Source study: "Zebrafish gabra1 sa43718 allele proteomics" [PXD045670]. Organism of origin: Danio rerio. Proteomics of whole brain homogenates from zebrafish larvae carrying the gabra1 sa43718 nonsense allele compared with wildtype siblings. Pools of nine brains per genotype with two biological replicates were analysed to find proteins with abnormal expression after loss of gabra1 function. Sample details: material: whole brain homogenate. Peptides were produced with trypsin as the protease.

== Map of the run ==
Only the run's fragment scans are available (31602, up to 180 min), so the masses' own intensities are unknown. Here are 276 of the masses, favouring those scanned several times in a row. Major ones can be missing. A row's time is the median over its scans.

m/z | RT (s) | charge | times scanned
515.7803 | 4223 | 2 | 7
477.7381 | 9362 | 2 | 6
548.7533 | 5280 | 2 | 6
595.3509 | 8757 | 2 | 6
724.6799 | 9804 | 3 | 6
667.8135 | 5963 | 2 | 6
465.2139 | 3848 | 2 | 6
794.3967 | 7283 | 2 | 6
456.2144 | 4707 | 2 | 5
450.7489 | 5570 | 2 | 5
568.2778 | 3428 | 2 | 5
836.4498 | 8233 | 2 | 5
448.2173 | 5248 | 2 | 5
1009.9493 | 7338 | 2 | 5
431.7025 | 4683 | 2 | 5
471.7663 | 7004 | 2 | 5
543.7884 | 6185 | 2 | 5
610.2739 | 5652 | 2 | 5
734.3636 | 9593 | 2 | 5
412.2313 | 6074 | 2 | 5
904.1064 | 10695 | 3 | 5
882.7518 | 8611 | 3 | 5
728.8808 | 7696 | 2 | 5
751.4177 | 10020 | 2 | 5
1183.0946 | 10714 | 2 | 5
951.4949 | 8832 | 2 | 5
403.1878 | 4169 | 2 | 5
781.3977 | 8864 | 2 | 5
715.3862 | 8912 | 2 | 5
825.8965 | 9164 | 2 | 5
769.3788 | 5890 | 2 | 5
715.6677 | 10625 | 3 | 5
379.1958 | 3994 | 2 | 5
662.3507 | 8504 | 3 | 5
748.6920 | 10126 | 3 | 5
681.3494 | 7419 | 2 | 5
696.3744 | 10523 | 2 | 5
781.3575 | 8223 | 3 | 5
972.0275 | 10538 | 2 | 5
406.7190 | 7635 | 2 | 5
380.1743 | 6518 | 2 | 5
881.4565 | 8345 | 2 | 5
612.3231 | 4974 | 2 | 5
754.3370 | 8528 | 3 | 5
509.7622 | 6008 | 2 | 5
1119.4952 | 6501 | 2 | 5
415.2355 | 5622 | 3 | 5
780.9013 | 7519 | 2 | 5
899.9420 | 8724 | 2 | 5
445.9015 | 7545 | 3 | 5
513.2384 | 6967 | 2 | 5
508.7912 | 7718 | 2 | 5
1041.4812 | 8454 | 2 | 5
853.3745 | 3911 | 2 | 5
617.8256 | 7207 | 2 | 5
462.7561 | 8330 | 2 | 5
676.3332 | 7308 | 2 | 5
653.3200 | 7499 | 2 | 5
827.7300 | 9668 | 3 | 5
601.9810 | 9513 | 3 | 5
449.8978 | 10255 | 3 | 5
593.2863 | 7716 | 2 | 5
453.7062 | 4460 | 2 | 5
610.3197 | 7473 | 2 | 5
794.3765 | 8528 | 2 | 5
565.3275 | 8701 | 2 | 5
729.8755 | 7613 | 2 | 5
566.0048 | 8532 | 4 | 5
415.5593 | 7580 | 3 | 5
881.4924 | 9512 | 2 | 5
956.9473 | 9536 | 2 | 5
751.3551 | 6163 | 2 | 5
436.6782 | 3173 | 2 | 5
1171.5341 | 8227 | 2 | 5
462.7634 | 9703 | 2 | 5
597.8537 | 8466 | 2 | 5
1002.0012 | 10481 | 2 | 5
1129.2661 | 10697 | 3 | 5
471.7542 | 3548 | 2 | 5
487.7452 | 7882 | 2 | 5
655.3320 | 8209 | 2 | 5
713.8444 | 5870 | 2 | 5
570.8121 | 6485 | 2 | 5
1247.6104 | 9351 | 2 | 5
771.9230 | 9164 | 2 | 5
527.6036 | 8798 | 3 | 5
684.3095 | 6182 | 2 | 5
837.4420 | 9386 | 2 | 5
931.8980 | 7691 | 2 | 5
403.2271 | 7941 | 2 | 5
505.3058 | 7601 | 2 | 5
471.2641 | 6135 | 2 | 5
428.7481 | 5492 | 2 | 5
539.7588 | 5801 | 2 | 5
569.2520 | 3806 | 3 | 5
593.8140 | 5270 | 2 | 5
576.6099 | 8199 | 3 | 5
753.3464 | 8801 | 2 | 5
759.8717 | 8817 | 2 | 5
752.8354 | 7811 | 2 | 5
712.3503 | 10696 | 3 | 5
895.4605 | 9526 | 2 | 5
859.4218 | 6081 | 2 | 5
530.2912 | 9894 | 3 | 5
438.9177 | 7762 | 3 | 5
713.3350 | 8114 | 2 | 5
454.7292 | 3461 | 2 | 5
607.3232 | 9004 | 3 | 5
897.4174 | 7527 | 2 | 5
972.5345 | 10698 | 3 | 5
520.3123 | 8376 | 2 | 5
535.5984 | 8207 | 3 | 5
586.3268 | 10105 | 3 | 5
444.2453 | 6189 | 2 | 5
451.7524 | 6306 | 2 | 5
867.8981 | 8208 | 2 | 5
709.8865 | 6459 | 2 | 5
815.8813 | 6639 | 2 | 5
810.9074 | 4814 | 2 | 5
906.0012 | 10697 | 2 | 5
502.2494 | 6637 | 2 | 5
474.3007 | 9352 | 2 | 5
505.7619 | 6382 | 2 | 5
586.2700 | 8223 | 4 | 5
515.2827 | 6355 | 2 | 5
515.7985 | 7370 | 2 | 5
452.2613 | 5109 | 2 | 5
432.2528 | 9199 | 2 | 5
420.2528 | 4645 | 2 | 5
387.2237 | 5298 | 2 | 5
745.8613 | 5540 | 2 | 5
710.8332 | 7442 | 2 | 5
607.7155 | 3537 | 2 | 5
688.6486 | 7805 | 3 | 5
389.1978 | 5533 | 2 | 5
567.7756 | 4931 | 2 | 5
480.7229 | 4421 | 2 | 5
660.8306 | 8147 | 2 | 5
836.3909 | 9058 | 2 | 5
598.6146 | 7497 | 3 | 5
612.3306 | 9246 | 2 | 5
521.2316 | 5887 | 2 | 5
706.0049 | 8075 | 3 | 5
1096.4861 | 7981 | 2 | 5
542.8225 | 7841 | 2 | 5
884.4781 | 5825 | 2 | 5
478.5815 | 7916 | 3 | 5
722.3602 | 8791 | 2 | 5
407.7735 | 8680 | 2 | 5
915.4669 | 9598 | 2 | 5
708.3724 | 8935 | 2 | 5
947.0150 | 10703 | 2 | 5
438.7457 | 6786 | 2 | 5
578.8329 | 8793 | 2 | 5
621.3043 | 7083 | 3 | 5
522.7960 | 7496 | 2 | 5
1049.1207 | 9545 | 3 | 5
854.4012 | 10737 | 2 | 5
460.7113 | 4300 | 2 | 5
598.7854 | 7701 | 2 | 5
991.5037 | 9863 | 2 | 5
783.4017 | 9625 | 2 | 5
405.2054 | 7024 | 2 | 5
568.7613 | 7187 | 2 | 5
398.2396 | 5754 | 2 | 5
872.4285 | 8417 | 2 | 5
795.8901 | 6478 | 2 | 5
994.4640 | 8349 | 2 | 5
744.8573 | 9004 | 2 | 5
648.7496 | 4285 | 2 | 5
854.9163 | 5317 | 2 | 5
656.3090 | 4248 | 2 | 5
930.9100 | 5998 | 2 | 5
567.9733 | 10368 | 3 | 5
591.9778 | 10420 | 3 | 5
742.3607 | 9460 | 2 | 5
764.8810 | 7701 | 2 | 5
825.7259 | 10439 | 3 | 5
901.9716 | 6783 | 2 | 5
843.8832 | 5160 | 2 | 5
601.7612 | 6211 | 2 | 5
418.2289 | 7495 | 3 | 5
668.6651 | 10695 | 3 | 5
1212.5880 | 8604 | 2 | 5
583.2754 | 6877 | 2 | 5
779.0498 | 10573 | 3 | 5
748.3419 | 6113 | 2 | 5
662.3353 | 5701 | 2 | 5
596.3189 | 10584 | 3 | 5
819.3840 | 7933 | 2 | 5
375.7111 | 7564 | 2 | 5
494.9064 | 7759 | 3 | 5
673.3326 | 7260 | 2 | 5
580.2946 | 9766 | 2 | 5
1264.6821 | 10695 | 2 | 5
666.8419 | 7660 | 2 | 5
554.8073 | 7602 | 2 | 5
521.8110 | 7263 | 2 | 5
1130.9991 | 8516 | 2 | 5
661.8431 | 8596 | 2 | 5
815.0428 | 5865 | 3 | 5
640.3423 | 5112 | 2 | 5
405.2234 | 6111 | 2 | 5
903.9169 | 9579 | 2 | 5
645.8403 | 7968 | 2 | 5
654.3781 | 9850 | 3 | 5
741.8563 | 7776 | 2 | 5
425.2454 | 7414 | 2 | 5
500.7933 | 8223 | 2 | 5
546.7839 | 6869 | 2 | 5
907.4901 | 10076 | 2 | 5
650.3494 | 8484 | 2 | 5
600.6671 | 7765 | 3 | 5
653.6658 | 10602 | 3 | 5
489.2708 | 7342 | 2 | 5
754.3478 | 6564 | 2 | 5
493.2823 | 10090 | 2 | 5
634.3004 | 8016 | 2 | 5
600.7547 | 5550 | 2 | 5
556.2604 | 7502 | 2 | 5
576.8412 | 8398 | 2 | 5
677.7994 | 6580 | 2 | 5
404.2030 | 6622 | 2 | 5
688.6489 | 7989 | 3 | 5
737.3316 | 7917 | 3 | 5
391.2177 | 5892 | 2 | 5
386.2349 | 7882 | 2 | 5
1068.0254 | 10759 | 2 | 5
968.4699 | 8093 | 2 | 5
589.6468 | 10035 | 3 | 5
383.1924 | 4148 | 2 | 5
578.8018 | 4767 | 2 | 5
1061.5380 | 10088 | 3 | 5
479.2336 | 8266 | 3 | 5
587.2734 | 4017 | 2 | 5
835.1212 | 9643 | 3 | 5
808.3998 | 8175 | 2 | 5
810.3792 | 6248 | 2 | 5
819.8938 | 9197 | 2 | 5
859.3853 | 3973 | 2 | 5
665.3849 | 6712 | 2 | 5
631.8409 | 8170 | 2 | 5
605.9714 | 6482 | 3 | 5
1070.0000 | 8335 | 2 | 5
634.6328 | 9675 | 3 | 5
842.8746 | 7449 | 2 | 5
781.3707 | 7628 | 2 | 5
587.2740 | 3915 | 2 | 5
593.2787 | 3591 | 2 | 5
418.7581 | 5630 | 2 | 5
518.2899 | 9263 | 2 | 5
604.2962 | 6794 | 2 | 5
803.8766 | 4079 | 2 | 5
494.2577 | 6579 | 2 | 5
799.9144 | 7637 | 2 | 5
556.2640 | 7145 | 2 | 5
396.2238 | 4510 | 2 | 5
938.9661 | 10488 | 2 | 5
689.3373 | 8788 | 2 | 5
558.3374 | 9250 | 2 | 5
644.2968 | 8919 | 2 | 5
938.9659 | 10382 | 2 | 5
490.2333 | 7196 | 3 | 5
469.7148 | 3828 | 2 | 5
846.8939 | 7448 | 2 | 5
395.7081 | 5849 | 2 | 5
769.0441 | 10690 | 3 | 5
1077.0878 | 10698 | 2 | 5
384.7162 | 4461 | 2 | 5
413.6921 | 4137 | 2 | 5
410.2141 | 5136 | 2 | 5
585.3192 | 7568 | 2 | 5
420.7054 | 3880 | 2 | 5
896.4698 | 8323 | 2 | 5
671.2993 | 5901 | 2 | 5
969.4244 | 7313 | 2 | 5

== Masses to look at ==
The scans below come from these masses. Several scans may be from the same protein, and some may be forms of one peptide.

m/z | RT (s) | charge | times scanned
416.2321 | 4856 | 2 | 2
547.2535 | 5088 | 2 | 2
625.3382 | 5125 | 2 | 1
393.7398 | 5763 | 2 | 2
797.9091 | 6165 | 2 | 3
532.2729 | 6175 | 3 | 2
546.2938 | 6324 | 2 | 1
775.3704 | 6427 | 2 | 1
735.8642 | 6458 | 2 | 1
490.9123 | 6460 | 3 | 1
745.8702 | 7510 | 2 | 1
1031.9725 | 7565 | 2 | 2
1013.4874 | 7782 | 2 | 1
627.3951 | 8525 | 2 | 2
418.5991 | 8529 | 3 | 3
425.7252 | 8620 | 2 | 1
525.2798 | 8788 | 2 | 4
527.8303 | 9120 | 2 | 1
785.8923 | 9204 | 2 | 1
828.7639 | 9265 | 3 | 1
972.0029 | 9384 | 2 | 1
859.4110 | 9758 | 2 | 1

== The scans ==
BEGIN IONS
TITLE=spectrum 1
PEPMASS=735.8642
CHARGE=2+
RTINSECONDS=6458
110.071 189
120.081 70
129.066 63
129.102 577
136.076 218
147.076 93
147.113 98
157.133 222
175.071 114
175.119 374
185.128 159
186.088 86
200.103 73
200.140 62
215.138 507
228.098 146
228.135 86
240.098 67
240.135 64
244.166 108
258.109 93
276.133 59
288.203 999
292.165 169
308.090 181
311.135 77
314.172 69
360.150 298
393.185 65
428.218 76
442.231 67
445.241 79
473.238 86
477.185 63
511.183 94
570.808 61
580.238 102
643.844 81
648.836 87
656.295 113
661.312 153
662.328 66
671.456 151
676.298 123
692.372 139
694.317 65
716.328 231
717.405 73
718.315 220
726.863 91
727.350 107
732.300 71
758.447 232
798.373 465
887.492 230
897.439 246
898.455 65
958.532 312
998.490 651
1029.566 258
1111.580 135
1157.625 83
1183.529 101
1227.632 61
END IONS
Call: SSANITVHEEDLR
Est. probability: 99%
Could also be: nothing close
Source protein: Titin isoform X1 (ttn.2, A0AC58GHF7)
Matched peaks: 175.119 -> y1, 288.203 -> y2, 661.312 -> y5, 798.373 -> y6, 897.439 -> y7, 998.490 -> y8, 1111.580 -> y9, 648.836 -> y11^2+, 175.071 -> b2, 360.150 -> b4, 473.238 -> b5, 1183.529 -> b11, 228.098 -> b3-18, 147.076 -> a2, 445.241 -> a5, 726.863 -> parent-18^2+, 727.350 -> parent-17^2+, 186.088 -> int. AN, 200.140 -> int. NI-28, 215.138 -> int. IT, 228.135 -> int. NI, 110.071 -> immonium H

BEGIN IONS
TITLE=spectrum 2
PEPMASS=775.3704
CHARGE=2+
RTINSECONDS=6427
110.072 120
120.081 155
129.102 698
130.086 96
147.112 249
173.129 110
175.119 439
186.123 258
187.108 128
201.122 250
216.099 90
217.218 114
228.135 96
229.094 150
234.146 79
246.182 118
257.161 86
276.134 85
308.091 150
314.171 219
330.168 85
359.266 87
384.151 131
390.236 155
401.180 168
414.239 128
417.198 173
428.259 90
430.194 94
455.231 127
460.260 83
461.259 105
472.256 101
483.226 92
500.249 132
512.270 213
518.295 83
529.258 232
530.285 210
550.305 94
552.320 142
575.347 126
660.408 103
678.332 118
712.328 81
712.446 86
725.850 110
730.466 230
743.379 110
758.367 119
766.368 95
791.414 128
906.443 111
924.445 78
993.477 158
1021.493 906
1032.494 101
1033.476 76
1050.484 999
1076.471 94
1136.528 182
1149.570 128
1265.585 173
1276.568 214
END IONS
Call: ATNNVGSDLC[Carbamidomethyl]QGSVK
Est. probability: 99%
Could also be: nothing close
Source protein: Titin isoform X1 (ttn.2, A0AC58GHF7)
Matched peaks: 147.112 -> y1, 246.182 -> y2, 390.236 -> y4, 518.295 -> y5, 678.332 -> y6, 791.414 -> y7, 906.443 -> y8, 993.477 -> y9, 1050.484 -> y10, 1149.570 -> y11, 401.180 -> b4, 500.249 -> b5, 129.102 -> y1-18, 130.086 -> y1-17, 1032.494 -> y10-18, 1033.476 -> y10-17, 384.151 -> b4-17, 483.226 -> b5-17, 472.256 -> a5, 766.368 -> parent-18^2+
Likely co-fragmented peptide: VGKEDPSSAEFVER [z=2] - 175.119 -> y1, 414.239 -> b4, 550.305 -> y4, 924.445 -> y8, 1136.528 -> y10

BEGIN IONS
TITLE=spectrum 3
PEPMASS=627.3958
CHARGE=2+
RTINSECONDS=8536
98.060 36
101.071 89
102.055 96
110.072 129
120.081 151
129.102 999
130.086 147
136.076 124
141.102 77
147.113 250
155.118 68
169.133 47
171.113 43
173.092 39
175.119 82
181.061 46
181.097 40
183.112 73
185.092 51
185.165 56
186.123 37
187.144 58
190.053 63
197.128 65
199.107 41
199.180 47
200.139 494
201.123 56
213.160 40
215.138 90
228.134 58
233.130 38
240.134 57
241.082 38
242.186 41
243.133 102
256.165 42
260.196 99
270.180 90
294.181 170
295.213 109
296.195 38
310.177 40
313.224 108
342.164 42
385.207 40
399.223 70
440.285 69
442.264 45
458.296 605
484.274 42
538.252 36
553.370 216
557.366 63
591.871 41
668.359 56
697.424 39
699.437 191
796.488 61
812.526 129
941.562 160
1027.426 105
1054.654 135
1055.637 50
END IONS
Call: AKLELAAVPTIK
Est. probability: 99%
Could also be: nothing close
Source protein: Titin isoform X1 (ttn.2, A0AC58GHF7)
Matched peaks: 147.113 -> y1, 260.196 -> y2, 458.296 -> y4, 557.366 -> y5, 699.437 -> y7, 812.526 -> y8, 941.562 -> y9, 1054.654 -> y10, 591.871 -> y11^2+, 200.139 -> b2, 313.224 -> b3, 442.264 -> b4, 697.424 -> b7, 796.488 -> b8, 129.102 -> y1-18, 130.086 -> y1-17, 242.186 -> y2-18, 440.285 -> y4-18, 183.112 -> b2-17, 295.213 -> b3-18, 296.195 -> b3-17, 169.133 -> int. VP-28, 171.113 -> int. AV, 181.097 -> int. PT-18, 187.144 -> int. TI-28, 197.128 -> int. VP, 199.107 -> int. PT, 215.138 -> int. TI, 243.133 -> int. LE, 256.165 -> int. LAA, 385.207 -> int. ELAA, 102.055 -> immonium E

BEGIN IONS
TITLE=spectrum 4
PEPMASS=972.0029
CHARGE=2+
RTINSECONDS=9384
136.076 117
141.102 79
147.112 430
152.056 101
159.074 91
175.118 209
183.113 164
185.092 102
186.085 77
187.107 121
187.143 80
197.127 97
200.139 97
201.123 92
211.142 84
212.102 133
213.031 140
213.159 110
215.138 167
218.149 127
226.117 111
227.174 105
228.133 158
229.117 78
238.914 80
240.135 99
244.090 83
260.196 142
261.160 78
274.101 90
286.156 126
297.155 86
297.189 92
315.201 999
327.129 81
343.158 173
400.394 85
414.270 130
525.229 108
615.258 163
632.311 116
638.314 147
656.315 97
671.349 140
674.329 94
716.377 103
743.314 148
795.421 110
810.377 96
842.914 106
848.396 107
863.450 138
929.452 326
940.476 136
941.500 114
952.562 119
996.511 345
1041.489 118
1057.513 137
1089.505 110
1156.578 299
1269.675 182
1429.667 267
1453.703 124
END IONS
Call: ATSTAELLVQGEEEAVPAK
Est. probability: 90%
Could also be: nothing close
Source protein: Titin isoform X1 (ttn.2, A0AC58GHF7)
Matched peaks: 147.112 -> y1, 218.149 -> y2, 315.201 -> y3, 414.270 -> y4, 929.452 -> y9, 1057.513 -> y10, 1156.578 -> y11, 674.329 -> b7, 200.139 -> y2-18, 201.123 -> y2-17, 297.189 -> y3-18, 343.158 -> b4-18, 656.315 -> b7-18

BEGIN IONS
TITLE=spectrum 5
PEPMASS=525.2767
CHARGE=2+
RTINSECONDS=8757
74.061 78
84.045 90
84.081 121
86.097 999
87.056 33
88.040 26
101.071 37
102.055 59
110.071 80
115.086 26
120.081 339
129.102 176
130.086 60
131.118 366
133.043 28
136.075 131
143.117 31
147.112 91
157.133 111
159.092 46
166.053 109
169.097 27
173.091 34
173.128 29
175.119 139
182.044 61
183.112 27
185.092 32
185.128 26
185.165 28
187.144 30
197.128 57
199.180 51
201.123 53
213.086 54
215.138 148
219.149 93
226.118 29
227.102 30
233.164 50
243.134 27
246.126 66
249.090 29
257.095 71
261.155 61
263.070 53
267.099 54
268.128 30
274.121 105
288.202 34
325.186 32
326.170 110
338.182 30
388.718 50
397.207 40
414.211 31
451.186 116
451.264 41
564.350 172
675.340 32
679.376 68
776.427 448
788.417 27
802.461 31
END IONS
Call: LC[Carbamidomethyl]PDLLYR
Est. probability: 99%
Could also be: nothing close
Source protein: Titin isoform X1 (ttn.2, A0AC58GHF7)
Matched peaks: 175.119 -> y1, 338.182 -> y2, 451.264 -> y3, 564.350 -> y4, 679.376 -> y5, 776.427 -> y6, 388.718 -> y6^2+, 274.121 -> b2, 246.126 -> a2, 326.170 -> int. PDL, 86.097 -> immonium L/I, 88.040 -> immonium D, 133.043 -> immonium C(cam), 136.075 -> immonium Y

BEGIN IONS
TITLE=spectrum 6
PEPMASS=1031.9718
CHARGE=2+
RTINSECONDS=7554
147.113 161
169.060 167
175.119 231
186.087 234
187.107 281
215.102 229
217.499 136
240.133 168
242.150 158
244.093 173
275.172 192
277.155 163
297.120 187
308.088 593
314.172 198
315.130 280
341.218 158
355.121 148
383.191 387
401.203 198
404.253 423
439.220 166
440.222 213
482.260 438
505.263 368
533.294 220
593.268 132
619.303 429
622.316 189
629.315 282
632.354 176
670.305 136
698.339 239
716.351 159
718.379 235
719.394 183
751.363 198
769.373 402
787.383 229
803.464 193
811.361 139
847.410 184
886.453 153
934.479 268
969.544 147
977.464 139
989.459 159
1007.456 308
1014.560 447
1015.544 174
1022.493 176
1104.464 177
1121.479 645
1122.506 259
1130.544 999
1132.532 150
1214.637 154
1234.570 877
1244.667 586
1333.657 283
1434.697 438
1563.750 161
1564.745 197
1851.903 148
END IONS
Call: ANEGQETVLNC[Carbamidomethyl]EVNTEGAK
Est. probability: 99%
Could also be: nothing close
Source protein: Titin isoform X1 (ttn.2, A0AC58GHF7)
Matched peaks: 147.113 -> y1, 275.172 -> y3, 505.263 -> y5, 619.303 -> y6, 718.379 -> y7, 847.410 -> y8, 1007.456 -> y9, 1121.479 -> y10, 1234.570 -> y11, 1333.657 -> y12, 1434.697 -> y13, 1563.750 -> y14, 186.087 -> b2, 315.130 -> b3, 1104.464 -> y10-17, 169.060 -> b2-17, 297.120 -> b3-18, 355.121 -> b4-17, 811.361 -> b8-18, 1564.745 -> y14 M+1

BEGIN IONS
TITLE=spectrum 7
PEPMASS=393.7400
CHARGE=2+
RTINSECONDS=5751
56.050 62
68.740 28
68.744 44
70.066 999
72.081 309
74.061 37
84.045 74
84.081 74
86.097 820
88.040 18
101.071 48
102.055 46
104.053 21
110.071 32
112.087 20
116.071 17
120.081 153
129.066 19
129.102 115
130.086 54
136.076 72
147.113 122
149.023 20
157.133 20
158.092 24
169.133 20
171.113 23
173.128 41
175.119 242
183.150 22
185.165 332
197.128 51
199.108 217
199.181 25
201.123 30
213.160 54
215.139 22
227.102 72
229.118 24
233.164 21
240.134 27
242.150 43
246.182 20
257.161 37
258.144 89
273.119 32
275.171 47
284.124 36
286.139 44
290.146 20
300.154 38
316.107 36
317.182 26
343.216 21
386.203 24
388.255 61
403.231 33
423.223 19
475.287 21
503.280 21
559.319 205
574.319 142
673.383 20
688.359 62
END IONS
Call: LVADLQK
Est. probability: 95%
Could also be: nothing close
Source protein: Titin isoform X1 (ttn.2, A0AC58GHF7)
Matched peaks: 147.113 -> y1, 275.171 -> y2, 388.255 -> y3, 503.280 -> y4, 574.319 -> y5, 673.383 -> y6, 213.160 -> b2, 129.102 -> y1-18, 130.086 -> y1-17, 257.161 -> y2-18, 258.144 -> y2-17, 185.165 -> a2, 286.139 -> int. VAD, 300.154 -> int. ADL, 72.081 -> immonium V, 84.045 -> immonium Q-17, 84.081 -> immonium K-17, 86.097 -> immonium L/I, 88.040 -> immonium D, 101.071 -> immonium Q

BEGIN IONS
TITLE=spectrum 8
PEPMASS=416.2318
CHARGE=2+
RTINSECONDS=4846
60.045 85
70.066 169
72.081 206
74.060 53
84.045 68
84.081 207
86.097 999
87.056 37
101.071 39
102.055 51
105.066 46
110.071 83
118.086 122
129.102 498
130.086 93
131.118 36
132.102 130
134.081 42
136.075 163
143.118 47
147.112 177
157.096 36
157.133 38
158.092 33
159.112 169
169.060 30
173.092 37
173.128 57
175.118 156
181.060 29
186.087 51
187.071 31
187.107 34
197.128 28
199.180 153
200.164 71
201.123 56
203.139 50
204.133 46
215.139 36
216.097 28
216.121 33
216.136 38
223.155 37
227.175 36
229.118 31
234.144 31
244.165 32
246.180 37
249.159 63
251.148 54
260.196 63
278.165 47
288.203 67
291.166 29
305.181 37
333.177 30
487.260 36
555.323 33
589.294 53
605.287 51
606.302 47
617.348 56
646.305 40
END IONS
Call: ANLTVEGK
Est. probability: 90%
Could also be: nothing close
Source protein: Titin isoform X1 (ttn.2, A0AC58GHF7)
Matched peaks: 147.112 -> y1, 204.133 -> y2, 333.177 -> y3, 186.087 -> b2, 129.102 -> y1-18, 130.086 -> y1-17, 187.107 -> y2-17, 169.060 -> b2-17, 158.092 -> a2, 72.081 -> immonium V, 74.060 -> immonium T, 84.045 -> immonium E-18, 84.081 -> immonium K-17, 86.097 -> immonium L/I, 87.056 -> immonium N, 102.055 -> immonium E

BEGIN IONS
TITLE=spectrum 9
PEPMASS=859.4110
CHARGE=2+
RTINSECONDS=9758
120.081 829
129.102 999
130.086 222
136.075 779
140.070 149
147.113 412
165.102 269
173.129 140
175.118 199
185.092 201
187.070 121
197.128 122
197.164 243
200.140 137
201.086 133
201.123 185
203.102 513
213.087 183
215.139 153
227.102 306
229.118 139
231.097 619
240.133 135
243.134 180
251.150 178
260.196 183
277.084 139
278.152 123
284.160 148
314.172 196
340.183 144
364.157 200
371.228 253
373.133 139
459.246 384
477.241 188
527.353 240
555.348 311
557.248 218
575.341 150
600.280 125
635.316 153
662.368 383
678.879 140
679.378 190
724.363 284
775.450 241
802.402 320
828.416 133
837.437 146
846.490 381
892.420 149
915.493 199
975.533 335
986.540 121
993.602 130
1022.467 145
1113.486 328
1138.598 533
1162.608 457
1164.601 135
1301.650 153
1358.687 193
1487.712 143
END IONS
Call: TEEGYYEAISSVELK
Est. probability: 99%
Could also be: nothing close
Source protein: Titin isoform X1 (ttn.2, A0AC58GHF7)
Matched peaks: 147.113 -> y1, 260.196 -> y2, 575.341 -> y5, 662.368 -> y6, 775.450 -> y7, 846.490 -> y8, 975.533 -> y9, 1138.598 -> y10, 1301.650 -> y11, 1358.687 -> y12, 1487.712 -> y13, 231.097 -> b2, 129.102 -> y1-18, 130.086 -> y1-17, 371.228 -> y3-18, 213.087 -> b2-18, 203.102 -> a2, 314.172 -> int. EAI, 136.075 -> immonium Y

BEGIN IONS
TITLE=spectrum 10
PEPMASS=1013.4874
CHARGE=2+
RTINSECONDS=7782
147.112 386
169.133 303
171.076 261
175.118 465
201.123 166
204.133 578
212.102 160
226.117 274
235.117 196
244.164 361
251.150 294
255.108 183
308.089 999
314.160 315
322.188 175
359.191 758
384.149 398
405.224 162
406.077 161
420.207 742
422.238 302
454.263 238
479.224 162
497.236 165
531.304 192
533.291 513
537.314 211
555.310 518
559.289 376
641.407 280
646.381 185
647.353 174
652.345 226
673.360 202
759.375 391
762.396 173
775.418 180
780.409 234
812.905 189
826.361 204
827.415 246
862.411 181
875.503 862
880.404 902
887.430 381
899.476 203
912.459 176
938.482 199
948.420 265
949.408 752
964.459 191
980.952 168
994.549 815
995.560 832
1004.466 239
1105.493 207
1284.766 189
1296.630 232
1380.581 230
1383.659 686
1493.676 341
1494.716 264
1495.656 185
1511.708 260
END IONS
Call: GNTELQSDDKYEIISEGK
Est. probability: 99%
Could also be: nothing close
Source protein: Titin isoform X1 (ttn.2, A0AC58GHF7)
Matched peaks: 147.112 -> y1, 204.133 -> y2, 420.207 -> y4, 533.291 -> y5, 646.381 -> y6, 775.418 -> y7, 938.482 -> y8, 1296.630 -> y11, 1383.659 -> y12, 1511.708 -> y13, 812.905 -> y14^2+, 1380.581 -> b12, 1493.676 -> b13, 255.108 -> b3-18, 384.149 -> b4-18, 497.236 -> b5-18, 1004.466 -> parent-18^2+

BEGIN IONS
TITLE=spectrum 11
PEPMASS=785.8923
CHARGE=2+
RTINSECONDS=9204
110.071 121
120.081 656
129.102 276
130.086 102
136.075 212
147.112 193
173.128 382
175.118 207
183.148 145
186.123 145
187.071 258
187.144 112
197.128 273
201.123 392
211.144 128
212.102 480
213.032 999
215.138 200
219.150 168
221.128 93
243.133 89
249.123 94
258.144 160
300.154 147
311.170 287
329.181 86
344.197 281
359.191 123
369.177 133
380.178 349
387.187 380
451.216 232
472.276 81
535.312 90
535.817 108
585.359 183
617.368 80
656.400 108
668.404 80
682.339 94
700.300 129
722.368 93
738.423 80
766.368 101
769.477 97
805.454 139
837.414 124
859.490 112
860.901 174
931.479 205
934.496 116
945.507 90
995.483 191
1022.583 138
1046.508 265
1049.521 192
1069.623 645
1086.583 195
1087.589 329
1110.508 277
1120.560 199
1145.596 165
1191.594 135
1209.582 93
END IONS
Call: ITFVDGTATLEM[Oxidation]TR
Est. probability: 99%
Could also be: nothing close
Source protein: Titin isoform X1 (ttn.2, A0AC58GHF7)
Matched peaks: 175.118 -> y1, 766.368 -> y6, 837.414 -> y7, 995.483 -> y9, 1110.508 -> y10, 1209.582 -> y11, 215.138 -> b2, 931.479 -> y9-64, 1046.508 -> y10-64, 197.128 -> b2-18, 344.197 -> b3-18, 187.144 -> a2, 120.081 -> immonium F
Likely co-fragmented peptide: SLGEIPIVENELKK [z=2] - 147.112 -> y1, 201.123 -> b2, 258.144 -> b3, 387.187 -> b4, 859.490 -> y7, 1069.623 -> y9

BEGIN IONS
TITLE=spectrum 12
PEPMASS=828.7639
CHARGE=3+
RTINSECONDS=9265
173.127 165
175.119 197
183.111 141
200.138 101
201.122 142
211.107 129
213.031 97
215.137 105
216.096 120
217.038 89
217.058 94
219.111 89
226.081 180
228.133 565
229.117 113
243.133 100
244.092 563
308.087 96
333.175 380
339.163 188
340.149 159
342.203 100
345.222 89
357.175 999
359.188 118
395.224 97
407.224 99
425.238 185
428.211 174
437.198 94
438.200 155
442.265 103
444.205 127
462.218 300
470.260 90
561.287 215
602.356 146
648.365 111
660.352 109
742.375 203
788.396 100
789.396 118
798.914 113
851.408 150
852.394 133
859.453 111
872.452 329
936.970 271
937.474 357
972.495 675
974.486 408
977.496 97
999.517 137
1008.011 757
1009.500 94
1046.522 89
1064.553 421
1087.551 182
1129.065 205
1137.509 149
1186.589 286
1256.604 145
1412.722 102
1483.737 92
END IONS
Call: INELAAEFIARPQNQEVVEGEK
Est. probability: 99%
Could also be: nothing close
Source protein: Titin isoform X1 (ttn.2, A0AC58GHF7)
Matched peaks: 333.175 -> y3, 462.218 -> y4, 561.287 -> y5, 660.352 -> y6, 789.396 -> y7, 1256.604 -> y11, 1412.722 -> y12, 1483.737 -> y13, 742.375 -> y13^2+, 798.914 -> y14^2+, 872.452 -> y15^2+, 936.970 -> y16^2+, 972.495 -> y17^2+, 1008.011 -> y18^2+, 1064.553 -> y19^2+, 1129.065 -> y20^2+, 228.133 -> b2, 357.175 -> b3, 470.260 -> b4, 444.205 -> y4-18, 211.107 -> b2-17, 339.163 -> b3-18, 340.149 -> b3-17, 200.138 -> a2, 442.265 -> a4, 201.122 -> int. EV-28, 215.137 -> int. EL-28, 216.096 -> int. NE-28, 226.081 -> int. NE-18, 229.117 -> int. EV, 243.133 -> int. EL, 244.092 -> int. NE, 428.211 -> int. NELA, 937.474 -> y16^2+ M+1

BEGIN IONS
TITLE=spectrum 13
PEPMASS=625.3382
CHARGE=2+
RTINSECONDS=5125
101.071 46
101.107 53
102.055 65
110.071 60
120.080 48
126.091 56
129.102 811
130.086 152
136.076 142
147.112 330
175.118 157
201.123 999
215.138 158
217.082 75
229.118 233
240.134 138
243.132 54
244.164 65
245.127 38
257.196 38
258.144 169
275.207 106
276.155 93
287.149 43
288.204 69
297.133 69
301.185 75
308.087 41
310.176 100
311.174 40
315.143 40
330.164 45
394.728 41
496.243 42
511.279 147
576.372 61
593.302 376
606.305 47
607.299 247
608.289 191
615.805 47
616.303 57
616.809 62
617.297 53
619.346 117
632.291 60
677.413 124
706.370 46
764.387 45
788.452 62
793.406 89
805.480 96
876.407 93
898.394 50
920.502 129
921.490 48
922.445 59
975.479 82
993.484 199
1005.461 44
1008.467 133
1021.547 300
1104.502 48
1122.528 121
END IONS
Call: DITDQTTTVKK
Est. probability: 99%
Could also be: nothing close
Source protein: Titin isoform X1 (ttn.2, A0AC58GHF7)
Matched peaks: 147.112 -> y1, 275.207 -> y2, 576.372 -> y5, 677.413 -> y6, 805.480 -> y7, 920.502 -> y8, 1021.547 -> y9, 511.279 -> y9^2+, 229.118 -> b2, 330.164 -> b3, 876.407 -> b8, 975.479 -> b9, 129.102 -> y1-18, 130.086 -> y1-17, 257.196 -> y2-18, 788.452 -> y7-17, 394.728 -> y7-17^2+, 201.123 -> a2, 101.071 -> immonium Q, 101.107 -> immonium K
Likely co-fragmented peptide: KEAESSPFVEK [z=2] - 258.144 -> b2, 276.155 -> y2, 619.346 -> y5, 632.291 -> b6, 793.406 -> y7, 922.445 -> y8, 993.484 -> y9, 1122.528 -> y10

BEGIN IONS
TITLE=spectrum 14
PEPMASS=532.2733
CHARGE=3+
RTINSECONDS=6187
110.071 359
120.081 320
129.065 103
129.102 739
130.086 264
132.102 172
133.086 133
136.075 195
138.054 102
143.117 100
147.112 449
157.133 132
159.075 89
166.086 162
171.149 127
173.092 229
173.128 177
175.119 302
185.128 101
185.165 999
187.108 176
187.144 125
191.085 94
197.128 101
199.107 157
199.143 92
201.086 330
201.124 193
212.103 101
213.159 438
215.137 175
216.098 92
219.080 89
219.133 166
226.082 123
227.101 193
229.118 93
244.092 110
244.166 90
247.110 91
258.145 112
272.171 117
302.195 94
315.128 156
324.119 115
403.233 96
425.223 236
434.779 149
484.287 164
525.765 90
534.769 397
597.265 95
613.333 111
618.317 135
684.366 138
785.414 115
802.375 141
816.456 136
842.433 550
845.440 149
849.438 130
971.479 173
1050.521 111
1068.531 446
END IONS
Call: VLAENPEGTAEHTVK
Est. probability: 99%
Could also be: nothing close
Source protein: Titin isoform X1 (ttn.2, A0AC58GHF7)
Matched peaks: 147.112 -> y1, 484.287 -> y4, 613.333 -> y5, 684.366 -> y6, 785.414 -> y7, 842.433 -> y8, 971.479 -> y9, 1068.531 -> y10, 534.769 -> y10^2+, 213.159 -> b2, 129.102 -> y1-18, 130.086 -> y1-17, 1050.521 -> y10-18, 525.765 -> y10-18^2+, 185.165 -> a2, 315.128 -> int. AEN, 110.071 -> immonium H

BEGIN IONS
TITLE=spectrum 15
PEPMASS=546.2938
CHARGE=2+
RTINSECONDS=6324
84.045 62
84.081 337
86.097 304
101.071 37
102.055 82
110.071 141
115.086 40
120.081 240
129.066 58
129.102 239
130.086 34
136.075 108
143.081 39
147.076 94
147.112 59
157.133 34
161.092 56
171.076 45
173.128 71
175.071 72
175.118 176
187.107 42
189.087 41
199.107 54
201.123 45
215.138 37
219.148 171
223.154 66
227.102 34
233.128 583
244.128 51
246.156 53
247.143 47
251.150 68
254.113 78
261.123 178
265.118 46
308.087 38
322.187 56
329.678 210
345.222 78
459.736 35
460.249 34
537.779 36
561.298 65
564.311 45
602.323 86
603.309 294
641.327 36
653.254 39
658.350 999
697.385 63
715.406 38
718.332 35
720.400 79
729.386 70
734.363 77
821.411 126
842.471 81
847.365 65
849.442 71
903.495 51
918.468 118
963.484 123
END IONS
Call: KNEGVIEFR
Est. probability: 90%
Could also be: nothing close
Matched peaks: 175.118 -> y1, 322.187 -> y2, 564.311 -> y4, 720.400 -> y6, 849.442 -> y7, 963.484 -> y8, 537.779 -> parent-17^2+, 84.045 -> immonium E-18, 84.081 -> immonium K-17, 86.097 -> immonium L/I, 102.055 -> immonium E, 120.081 -> immonium F

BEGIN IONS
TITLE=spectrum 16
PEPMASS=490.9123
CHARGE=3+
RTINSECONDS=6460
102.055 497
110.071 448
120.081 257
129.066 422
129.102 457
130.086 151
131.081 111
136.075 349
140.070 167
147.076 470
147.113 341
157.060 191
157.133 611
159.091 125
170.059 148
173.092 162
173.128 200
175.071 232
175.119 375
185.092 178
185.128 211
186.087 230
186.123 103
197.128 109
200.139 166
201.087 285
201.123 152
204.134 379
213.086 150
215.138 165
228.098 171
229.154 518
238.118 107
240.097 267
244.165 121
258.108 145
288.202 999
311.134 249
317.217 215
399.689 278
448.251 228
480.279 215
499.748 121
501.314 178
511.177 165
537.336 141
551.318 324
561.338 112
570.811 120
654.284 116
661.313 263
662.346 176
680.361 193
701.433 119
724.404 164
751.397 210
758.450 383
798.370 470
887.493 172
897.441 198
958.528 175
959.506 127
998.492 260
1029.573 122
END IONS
Same neutral mass as scan 1, at another charge and at about the same time. The peaks in common include that scan's b2, y1, y2, y5, y6, y7 and y8.
Call: SSANITVHEEDLR
Est. probability: 99%
Could also be: nothing close
Source protein: Titin isoform X1 (ttn.2, A0AC58GHF7)
Matched peaks: 175.119 -> y1, 288.202 -> y2, 661.313 -> y5, 798.370 -> y6, 399.689 -> y6^2+, 897.441 -> y7, 998.492 -> y8, 499.748 -> y8^2+, 175.071 -> b2, 157.060 -> b2-18, 228.098 -> b3-18, 147.076 -> a2, 511.177 -> int. HEED, 102.055 -> immonium E, 110.071 -> immonium H

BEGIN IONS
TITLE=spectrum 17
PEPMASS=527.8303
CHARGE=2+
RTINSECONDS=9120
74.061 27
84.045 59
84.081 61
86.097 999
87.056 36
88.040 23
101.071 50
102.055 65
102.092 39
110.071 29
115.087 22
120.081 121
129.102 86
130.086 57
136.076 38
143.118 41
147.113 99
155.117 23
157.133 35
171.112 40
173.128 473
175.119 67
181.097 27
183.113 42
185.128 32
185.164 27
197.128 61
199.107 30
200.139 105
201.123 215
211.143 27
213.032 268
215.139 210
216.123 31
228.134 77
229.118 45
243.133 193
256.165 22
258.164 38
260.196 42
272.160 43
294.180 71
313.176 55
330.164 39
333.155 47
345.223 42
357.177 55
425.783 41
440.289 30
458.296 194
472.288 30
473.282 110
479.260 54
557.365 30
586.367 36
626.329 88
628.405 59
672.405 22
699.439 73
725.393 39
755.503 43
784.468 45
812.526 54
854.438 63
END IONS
Against scan 3, this peptide measures about 199.13 Da lighter. Recurring here: that scan's y1, y2, y4, y5, y7 and y8. Shifted by that mass: that scan's b4 to 243.133 (b2 here).
Call: LELAAVPTIK
Est. probability: 99%
Could also be: nothing close
Source protein: Titin isoform X1 (ttn.2, A0AC58GHF7)
Matched peaks: 147.113 -> y1, 260.196 -> y2, 458.296 -> y4, 557.365 -> y5, 628.405 -> y6, 699.439 -> y7, 812.526 -> y8, 243.133 -> b2, 129.102 -> y1-18, 130.086 -> y1-17, 440.289 -> y4-18, 215.139 -> a2, 256.165 -> int. LAA, 74.061 -> immonium T, 84.045 -> immonium E-18, 84.081 -> immonium K-17, 86.097 -> immonium L/I, 102.055 -> immonium E

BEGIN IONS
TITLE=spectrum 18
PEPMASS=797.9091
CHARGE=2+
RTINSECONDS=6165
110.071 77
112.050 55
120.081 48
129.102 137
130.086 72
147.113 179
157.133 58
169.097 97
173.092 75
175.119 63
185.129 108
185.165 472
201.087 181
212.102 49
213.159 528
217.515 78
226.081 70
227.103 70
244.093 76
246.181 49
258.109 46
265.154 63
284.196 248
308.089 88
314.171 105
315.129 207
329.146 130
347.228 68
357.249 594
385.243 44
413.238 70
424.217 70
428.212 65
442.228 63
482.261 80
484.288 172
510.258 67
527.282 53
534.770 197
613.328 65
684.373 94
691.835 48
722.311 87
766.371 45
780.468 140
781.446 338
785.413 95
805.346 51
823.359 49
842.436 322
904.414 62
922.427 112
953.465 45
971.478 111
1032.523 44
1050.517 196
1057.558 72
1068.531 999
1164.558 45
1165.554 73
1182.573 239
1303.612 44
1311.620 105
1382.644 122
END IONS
The same neutral mass as scan 14, at another charge and at about the same time. Shared peaks include that scan's y4, y5, y6, y7, y8, y9, y10 and y10^2+.
Call: VLAENPEGTAEHTVK
Est. probability: 99%
Could also be: nothing close
Source protein: Titin isoform X1 (ttn.2, A0AC58GHF7)
Matched peaks: 147.113 -> y1, 246.181 -> y2, 347.228 -> y3, 484.288 -> y4, 613.328 -> y5, 684.373 -> y6, 785.413 -> y7, 842.436 -> y8, 971.478 -> y9, 1068.531 -> y10, 534.770 -> y10^2+, 1182.573 -> y11, 1311.620 -> y12, 1382.644 -> y13, 691.835 -> y13^2+, 213.159 -> b2, 284.196 -> b3, 413.238 -> b4, 527.282 -> b5, 129.102 -> y1-18, 130.086 -> y1-17, 953.465 -> y9-18, 1050.517 -> y10-18, 1164.558 -> y11-18, 1165.554 -> y11-17, 510.258 -> b5-17, 185.165 -> a2, 385.243 -> a4, 157.133 -> int. LA-28, 173.092 -> int. TA, 185.129 -> int. LA, 201.087 -> int. AE, 212.102 -> int. NP, 226.081 -> int. EN-18, 227.103 -> int. PE, 244.093 -> int. EN, 314.171 -> int. LAE, 315.129 -> int. AEN, 428.212 -> int. LAEN, 110.071 -> immonium H

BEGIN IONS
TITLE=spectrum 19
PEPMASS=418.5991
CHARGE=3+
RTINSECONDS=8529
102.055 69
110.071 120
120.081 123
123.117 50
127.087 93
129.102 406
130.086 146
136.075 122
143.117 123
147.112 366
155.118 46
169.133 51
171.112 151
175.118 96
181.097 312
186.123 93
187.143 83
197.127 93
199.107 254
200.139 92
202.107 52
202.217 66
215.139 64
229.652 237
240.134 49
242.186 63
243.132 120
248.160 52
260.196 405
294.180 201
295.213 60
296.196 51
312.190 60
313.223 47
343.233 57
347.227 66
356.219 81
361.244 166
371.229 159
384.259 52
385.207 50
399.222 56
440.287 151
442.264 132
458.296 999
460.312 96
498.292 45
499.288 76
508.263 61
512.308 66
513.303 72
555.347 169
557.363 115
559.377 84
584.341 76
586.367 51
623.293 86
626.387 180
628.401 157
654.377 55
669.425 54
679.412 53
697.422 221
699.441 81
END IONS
The same neutral mass as scan 3, at another charge and at about the same time. Recurring here: scan 3's b3, b4, b7, y1, y2, y4, y5 and y7.
Call: AKLELAAVPTIK
Est. probability: 99%
Could also be: nothing close
Source protein: Titin isoform X1 (ttn.2, A0AC58GHF7)
Matched peaks: 147.112 -> y1, 260.196 -> y2, 361.244 -> y3, 458.296 -> y4, 229.652 -> y4^2+, 557.363 -> y5, 628.401 -> y6, 699.441 -> y7, 200.139 -> b2, 313.223 -> b3, 442.264 -> b4, 555.347 -> b5, 626.387 -> b6, 697.422 -> b7, 129.102 -> y1-18, 130.086 -> y1-17, 242.186 -> y2-18, 343.233 -> y3-18, 440.287 -> y4-18, 295.213 -> b3-18, 296.196 -> b3-17, 679.412 -> b7-18, 669.425 -> a7, 143.117 -> int. AV-28, 169.133 -> int. VP-28, 171.112 -> int. AV, 181.097 -> int. PT-18, 187.143 -> int. TI-28, 197.127 -> int. VP, 199.107 -> int. PT, 215.139 -> int. TI, 243.132 -> int. LE, 294.180 -> int. PTI-18, 312.190 -> int. PTI, 356.219 -> int. LEL, 371.229 -> int. KLE, 385.207 -> int. ELAA, 102.055 -> immonium E

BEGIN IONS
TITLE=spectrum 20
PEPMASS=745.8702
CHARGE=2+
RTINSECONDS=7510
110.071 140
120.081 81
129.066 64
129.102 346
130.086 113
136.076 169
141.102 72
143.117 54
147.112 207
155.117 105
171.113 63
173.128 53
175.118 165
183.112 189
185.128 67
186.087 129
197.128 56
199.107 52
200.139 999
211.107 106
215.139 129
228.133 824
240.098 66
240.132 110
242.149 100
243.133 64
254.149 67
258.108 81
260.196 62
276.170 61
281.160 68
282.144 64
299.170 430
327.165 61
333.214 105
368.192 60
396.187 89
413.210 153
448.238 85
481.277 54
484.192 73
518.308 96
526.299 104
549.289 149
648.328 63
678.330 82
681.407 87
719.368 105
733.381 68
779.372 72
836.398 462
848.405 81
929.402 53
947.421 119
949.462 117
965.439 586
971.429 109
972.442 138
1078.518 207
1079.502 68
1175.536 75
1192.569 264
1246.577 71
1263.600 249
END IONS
Call: NLANIEGTETDSVK
Est. probability: 99%
Could also be: nothing close
Source protein: Titin isoform X1 (ttn.2, A0AC58GHF7)
Matched peaks: 147.112 -> y1, 333.214 -> y3, 448.238 -> y4, 549.289 -> y5, 678.330 -> y6, 779.372 -> y7, 836.398 -> y8, 965.439 -> y9, 1078.518 -> y10, 1192.569 -> y11, 1263.600 -> y12, 228.133 -> b2, 299.170 -> b3, 413.210 -> b4, 526.299 -> b5, 129.102 -> y1-18, 130.086 -> y1-17, 947.421 -> y9-18, 1175.536 -> y11-17, 1246.577 -> y12-17, 211.107 -> b2-17, 281.160 -> b3-18, 282.144 -> b3-17, 396.187 -> b4-17, 200.139 -> a2, 185.128 -> int. LA, 186.087 -> int. AN, 215.139 -> int. IE-28, 243.133 -> int. IE

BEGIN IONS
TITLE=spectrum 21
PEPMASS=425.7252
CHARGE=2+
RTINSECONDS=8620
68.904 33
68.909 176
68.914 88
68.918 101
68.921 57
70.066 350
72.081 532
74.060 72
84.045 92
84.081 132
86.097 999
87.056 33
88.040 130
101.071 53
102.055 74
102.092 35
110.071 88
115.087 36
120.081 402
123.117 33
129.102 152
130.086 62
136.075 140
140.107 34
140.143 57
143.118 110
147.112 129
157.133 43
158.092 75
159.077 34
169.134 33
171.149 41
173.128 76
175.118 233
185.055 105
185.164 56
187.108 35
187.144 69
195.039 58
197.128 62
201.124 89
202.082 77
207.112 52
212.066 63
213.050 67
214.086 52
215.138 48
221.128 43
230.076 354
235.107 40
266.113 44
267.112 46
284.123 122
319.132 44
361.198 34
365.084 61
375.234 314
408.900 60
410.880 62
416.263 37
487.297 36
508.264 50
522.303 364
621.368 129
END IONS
Call: DNVFSLR
Est. probability: 98%
Could also be: nothing close
Source protein: Titin isoform X1 (ttn.2, A0AC58GHF7)
Matched peaks: 175.118 -> y1, 375.234 -> y3, 522.303 -> y4, 621.368 -> y5, 230.076 -> b2, 158.092 -> y1-17, 212.066 -> b2-18, 213.050 -> b2-17, 88.040 -> a1, 202.082 -> a2, 173.128 -> int. SL-28, 201.124 -> int. SL, 207.112 -> int. FS-28, 235.107 -> int. FS, 72.081 -> immonium V, 86.097 -> immonium L/I, 87.056 -> immonium N, 120.081 -> immonium F

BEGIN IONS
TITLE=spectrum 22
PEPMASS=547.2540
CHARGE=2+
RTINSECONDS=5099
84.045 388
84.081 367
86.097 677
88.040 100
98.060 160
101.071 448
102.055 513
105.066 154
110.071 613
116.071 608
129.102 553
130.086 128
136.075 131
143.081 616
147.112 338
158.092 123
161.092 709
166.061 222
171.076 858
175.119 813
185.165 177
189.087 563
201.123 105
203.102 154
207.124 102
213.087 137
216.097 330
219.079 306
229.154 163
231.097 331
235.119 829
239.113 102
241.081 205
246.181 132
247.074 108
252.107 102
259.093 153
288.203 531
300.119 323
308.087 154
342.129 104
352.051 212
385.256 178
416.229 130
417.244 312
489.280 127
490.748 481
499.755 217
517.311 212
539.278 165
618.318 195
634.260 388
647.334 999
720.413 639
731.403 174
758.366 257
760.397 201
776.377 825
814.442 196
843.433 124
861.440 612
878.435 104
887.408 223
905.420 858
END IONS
Call: STEETEELR
Est. probability: 99%
Could also be: nothing close
Source protein: Titin isoform X1 (ttn.2, A0AC58GHF7)
Matched peaks: 175.119 -> y1, 288.203 -> y2, 417.244 -> y3, 647.334 -> y5, 776.377 -> y6, 905.420 -> y7, 189.087 -> b2, 158.092 -> y1-17, 758.366 -> y6-18, 887.408 -> y7-18, 171.076 -> b2-18, 300.119 -> b3-18, 161.092 -> a2, 84.045 -> immonium E-18, 86.097 -> immonium L/I, 102.055 -> immonium E

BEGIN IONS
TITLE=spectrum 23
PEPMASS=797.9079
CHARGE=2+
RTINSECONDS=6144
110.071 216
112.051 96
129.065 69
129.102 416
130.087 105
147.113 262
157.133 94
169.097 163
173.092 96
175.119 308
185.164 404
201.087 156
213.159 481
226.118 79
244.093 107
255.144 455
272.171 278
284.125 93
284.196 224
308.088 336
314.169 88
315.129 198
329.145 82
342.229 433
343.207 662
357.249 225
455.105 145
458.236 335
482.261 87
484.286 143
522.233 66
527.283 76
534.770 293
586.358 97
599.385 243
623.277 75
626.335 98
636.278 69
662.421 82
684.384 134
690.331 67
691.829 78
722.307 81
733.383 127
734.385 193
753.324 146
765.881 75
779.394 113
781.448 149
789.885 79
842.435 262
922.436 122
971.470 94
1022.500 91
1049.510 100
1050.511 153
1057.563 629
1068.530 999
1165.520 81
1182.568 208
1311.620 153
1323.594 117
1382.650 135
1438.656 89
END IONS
The same precursor as scan 18 and at about the same time. The peaks in common include that scan's y8, y9, y10, y10^2+, y11, y12, y13 and y13^2+.
Call: VLAENPEGTAEHTVK
Est. probability: 99%
Could also be: nothing close
Source protein: Titin isoform X1 (ttn.2, A0AC58GHF7)
Matched peaks: 147.113 -> y1, 484.286 -> y4, 842.435 -> y8, 971.470 -> y9, 1068.530 -> y10, 534.770 -> y10^2+, 1182.568 -> y11, 1311.620 -> y12, 1382.650 -> y13, 691.829 -> y13^2+, 213.159 -> b2, 284.196 -> b3, 527.283 -> b5, 129.102 -> y1-18, 130.087 -> y1-17, 1050.511 -> y10-18, 185.164 -> a2, 284.125 -> int. PEG, 314.169 -> int. LAE, 315.129 -> int. AEN, 110.071 -> immonium H

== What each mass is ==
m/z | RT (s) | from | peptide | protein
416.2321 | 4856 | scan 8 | ANLTVEGK | ttn.2
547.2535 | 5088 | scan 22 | STEETEELR | ttn.2
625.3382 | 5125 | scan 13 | DITDQTTTVKK | ttn.2
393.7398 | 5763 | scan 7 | LVADLQK | ttn.2
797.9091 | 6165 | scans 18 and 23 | VLAENPEGTAEHTVK | ttn.2
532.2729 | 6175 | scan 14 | VLAENPEGTAEHTVK | ttn.2
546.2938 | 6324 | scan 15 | KNEGVIEFR | -
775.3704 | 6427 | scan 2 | ATNNVGSDLC[Carbamidomethyl]QGSVK | ttn.2
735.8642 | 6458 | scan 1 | SSANITVHEEDLR | ttn.2
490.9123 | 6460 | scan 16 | SSANITVHEEDLR | ttn.2
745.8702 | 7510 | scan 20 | NLANIEGTETDSVK | ttn.2
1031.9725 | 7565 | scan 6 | ANEGQETVLNC[Carbamidomethyl]EVNTEGAK | ttn.2
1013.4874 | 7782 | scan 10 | GNTELQSDDKYEIISEGK | ttn.2
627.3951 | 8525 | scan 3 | AKLELAAVPTIK | ttn.2
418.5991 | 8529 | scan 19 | AKLELAAVPTIK | ttn.2
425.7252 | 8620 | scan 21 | DNVFSLR | ttn.2
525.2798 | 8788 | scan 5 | LC[Carbamidomethyl]PDLLYR | ttn.2
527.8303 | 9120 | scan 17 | LELAAVPTIK | ttn.2
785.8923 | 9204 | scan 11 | ITFVDGTATLEM[Oxidation]TR | ttn.2
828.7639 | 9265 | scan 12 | INELAAEFIARPQNQEVVEGEK | ttn.2
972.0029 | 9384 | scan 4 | ATSTAELLVQGEEEAVPAK | ttn.2
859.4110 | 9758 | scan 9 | TEEGYYEAISSVELK | ttn.2

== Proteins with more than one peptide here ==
- Scans 1, 2, 3, 4, 5, 6, 7, 8, 9, 10, 11, 12, 13, 14, 16, 17, 18, 19, 20, 21, 22 and 23: 18 peptides of Titin isoform X1 (ttn.2, A0AC58GHF7). These scans cover residues 185-203, 1621-1635, 1700-1708, 1715-1729, 2848-2855, 6689-6703, 7610-7623, 7859-7865, 7878-7888, 11107-11120, 11186-11207, 11226-11243, 11290-11308, 11330-11336, 11362-11374, 11631-11642 and 11983-11990 of its 31820 residues.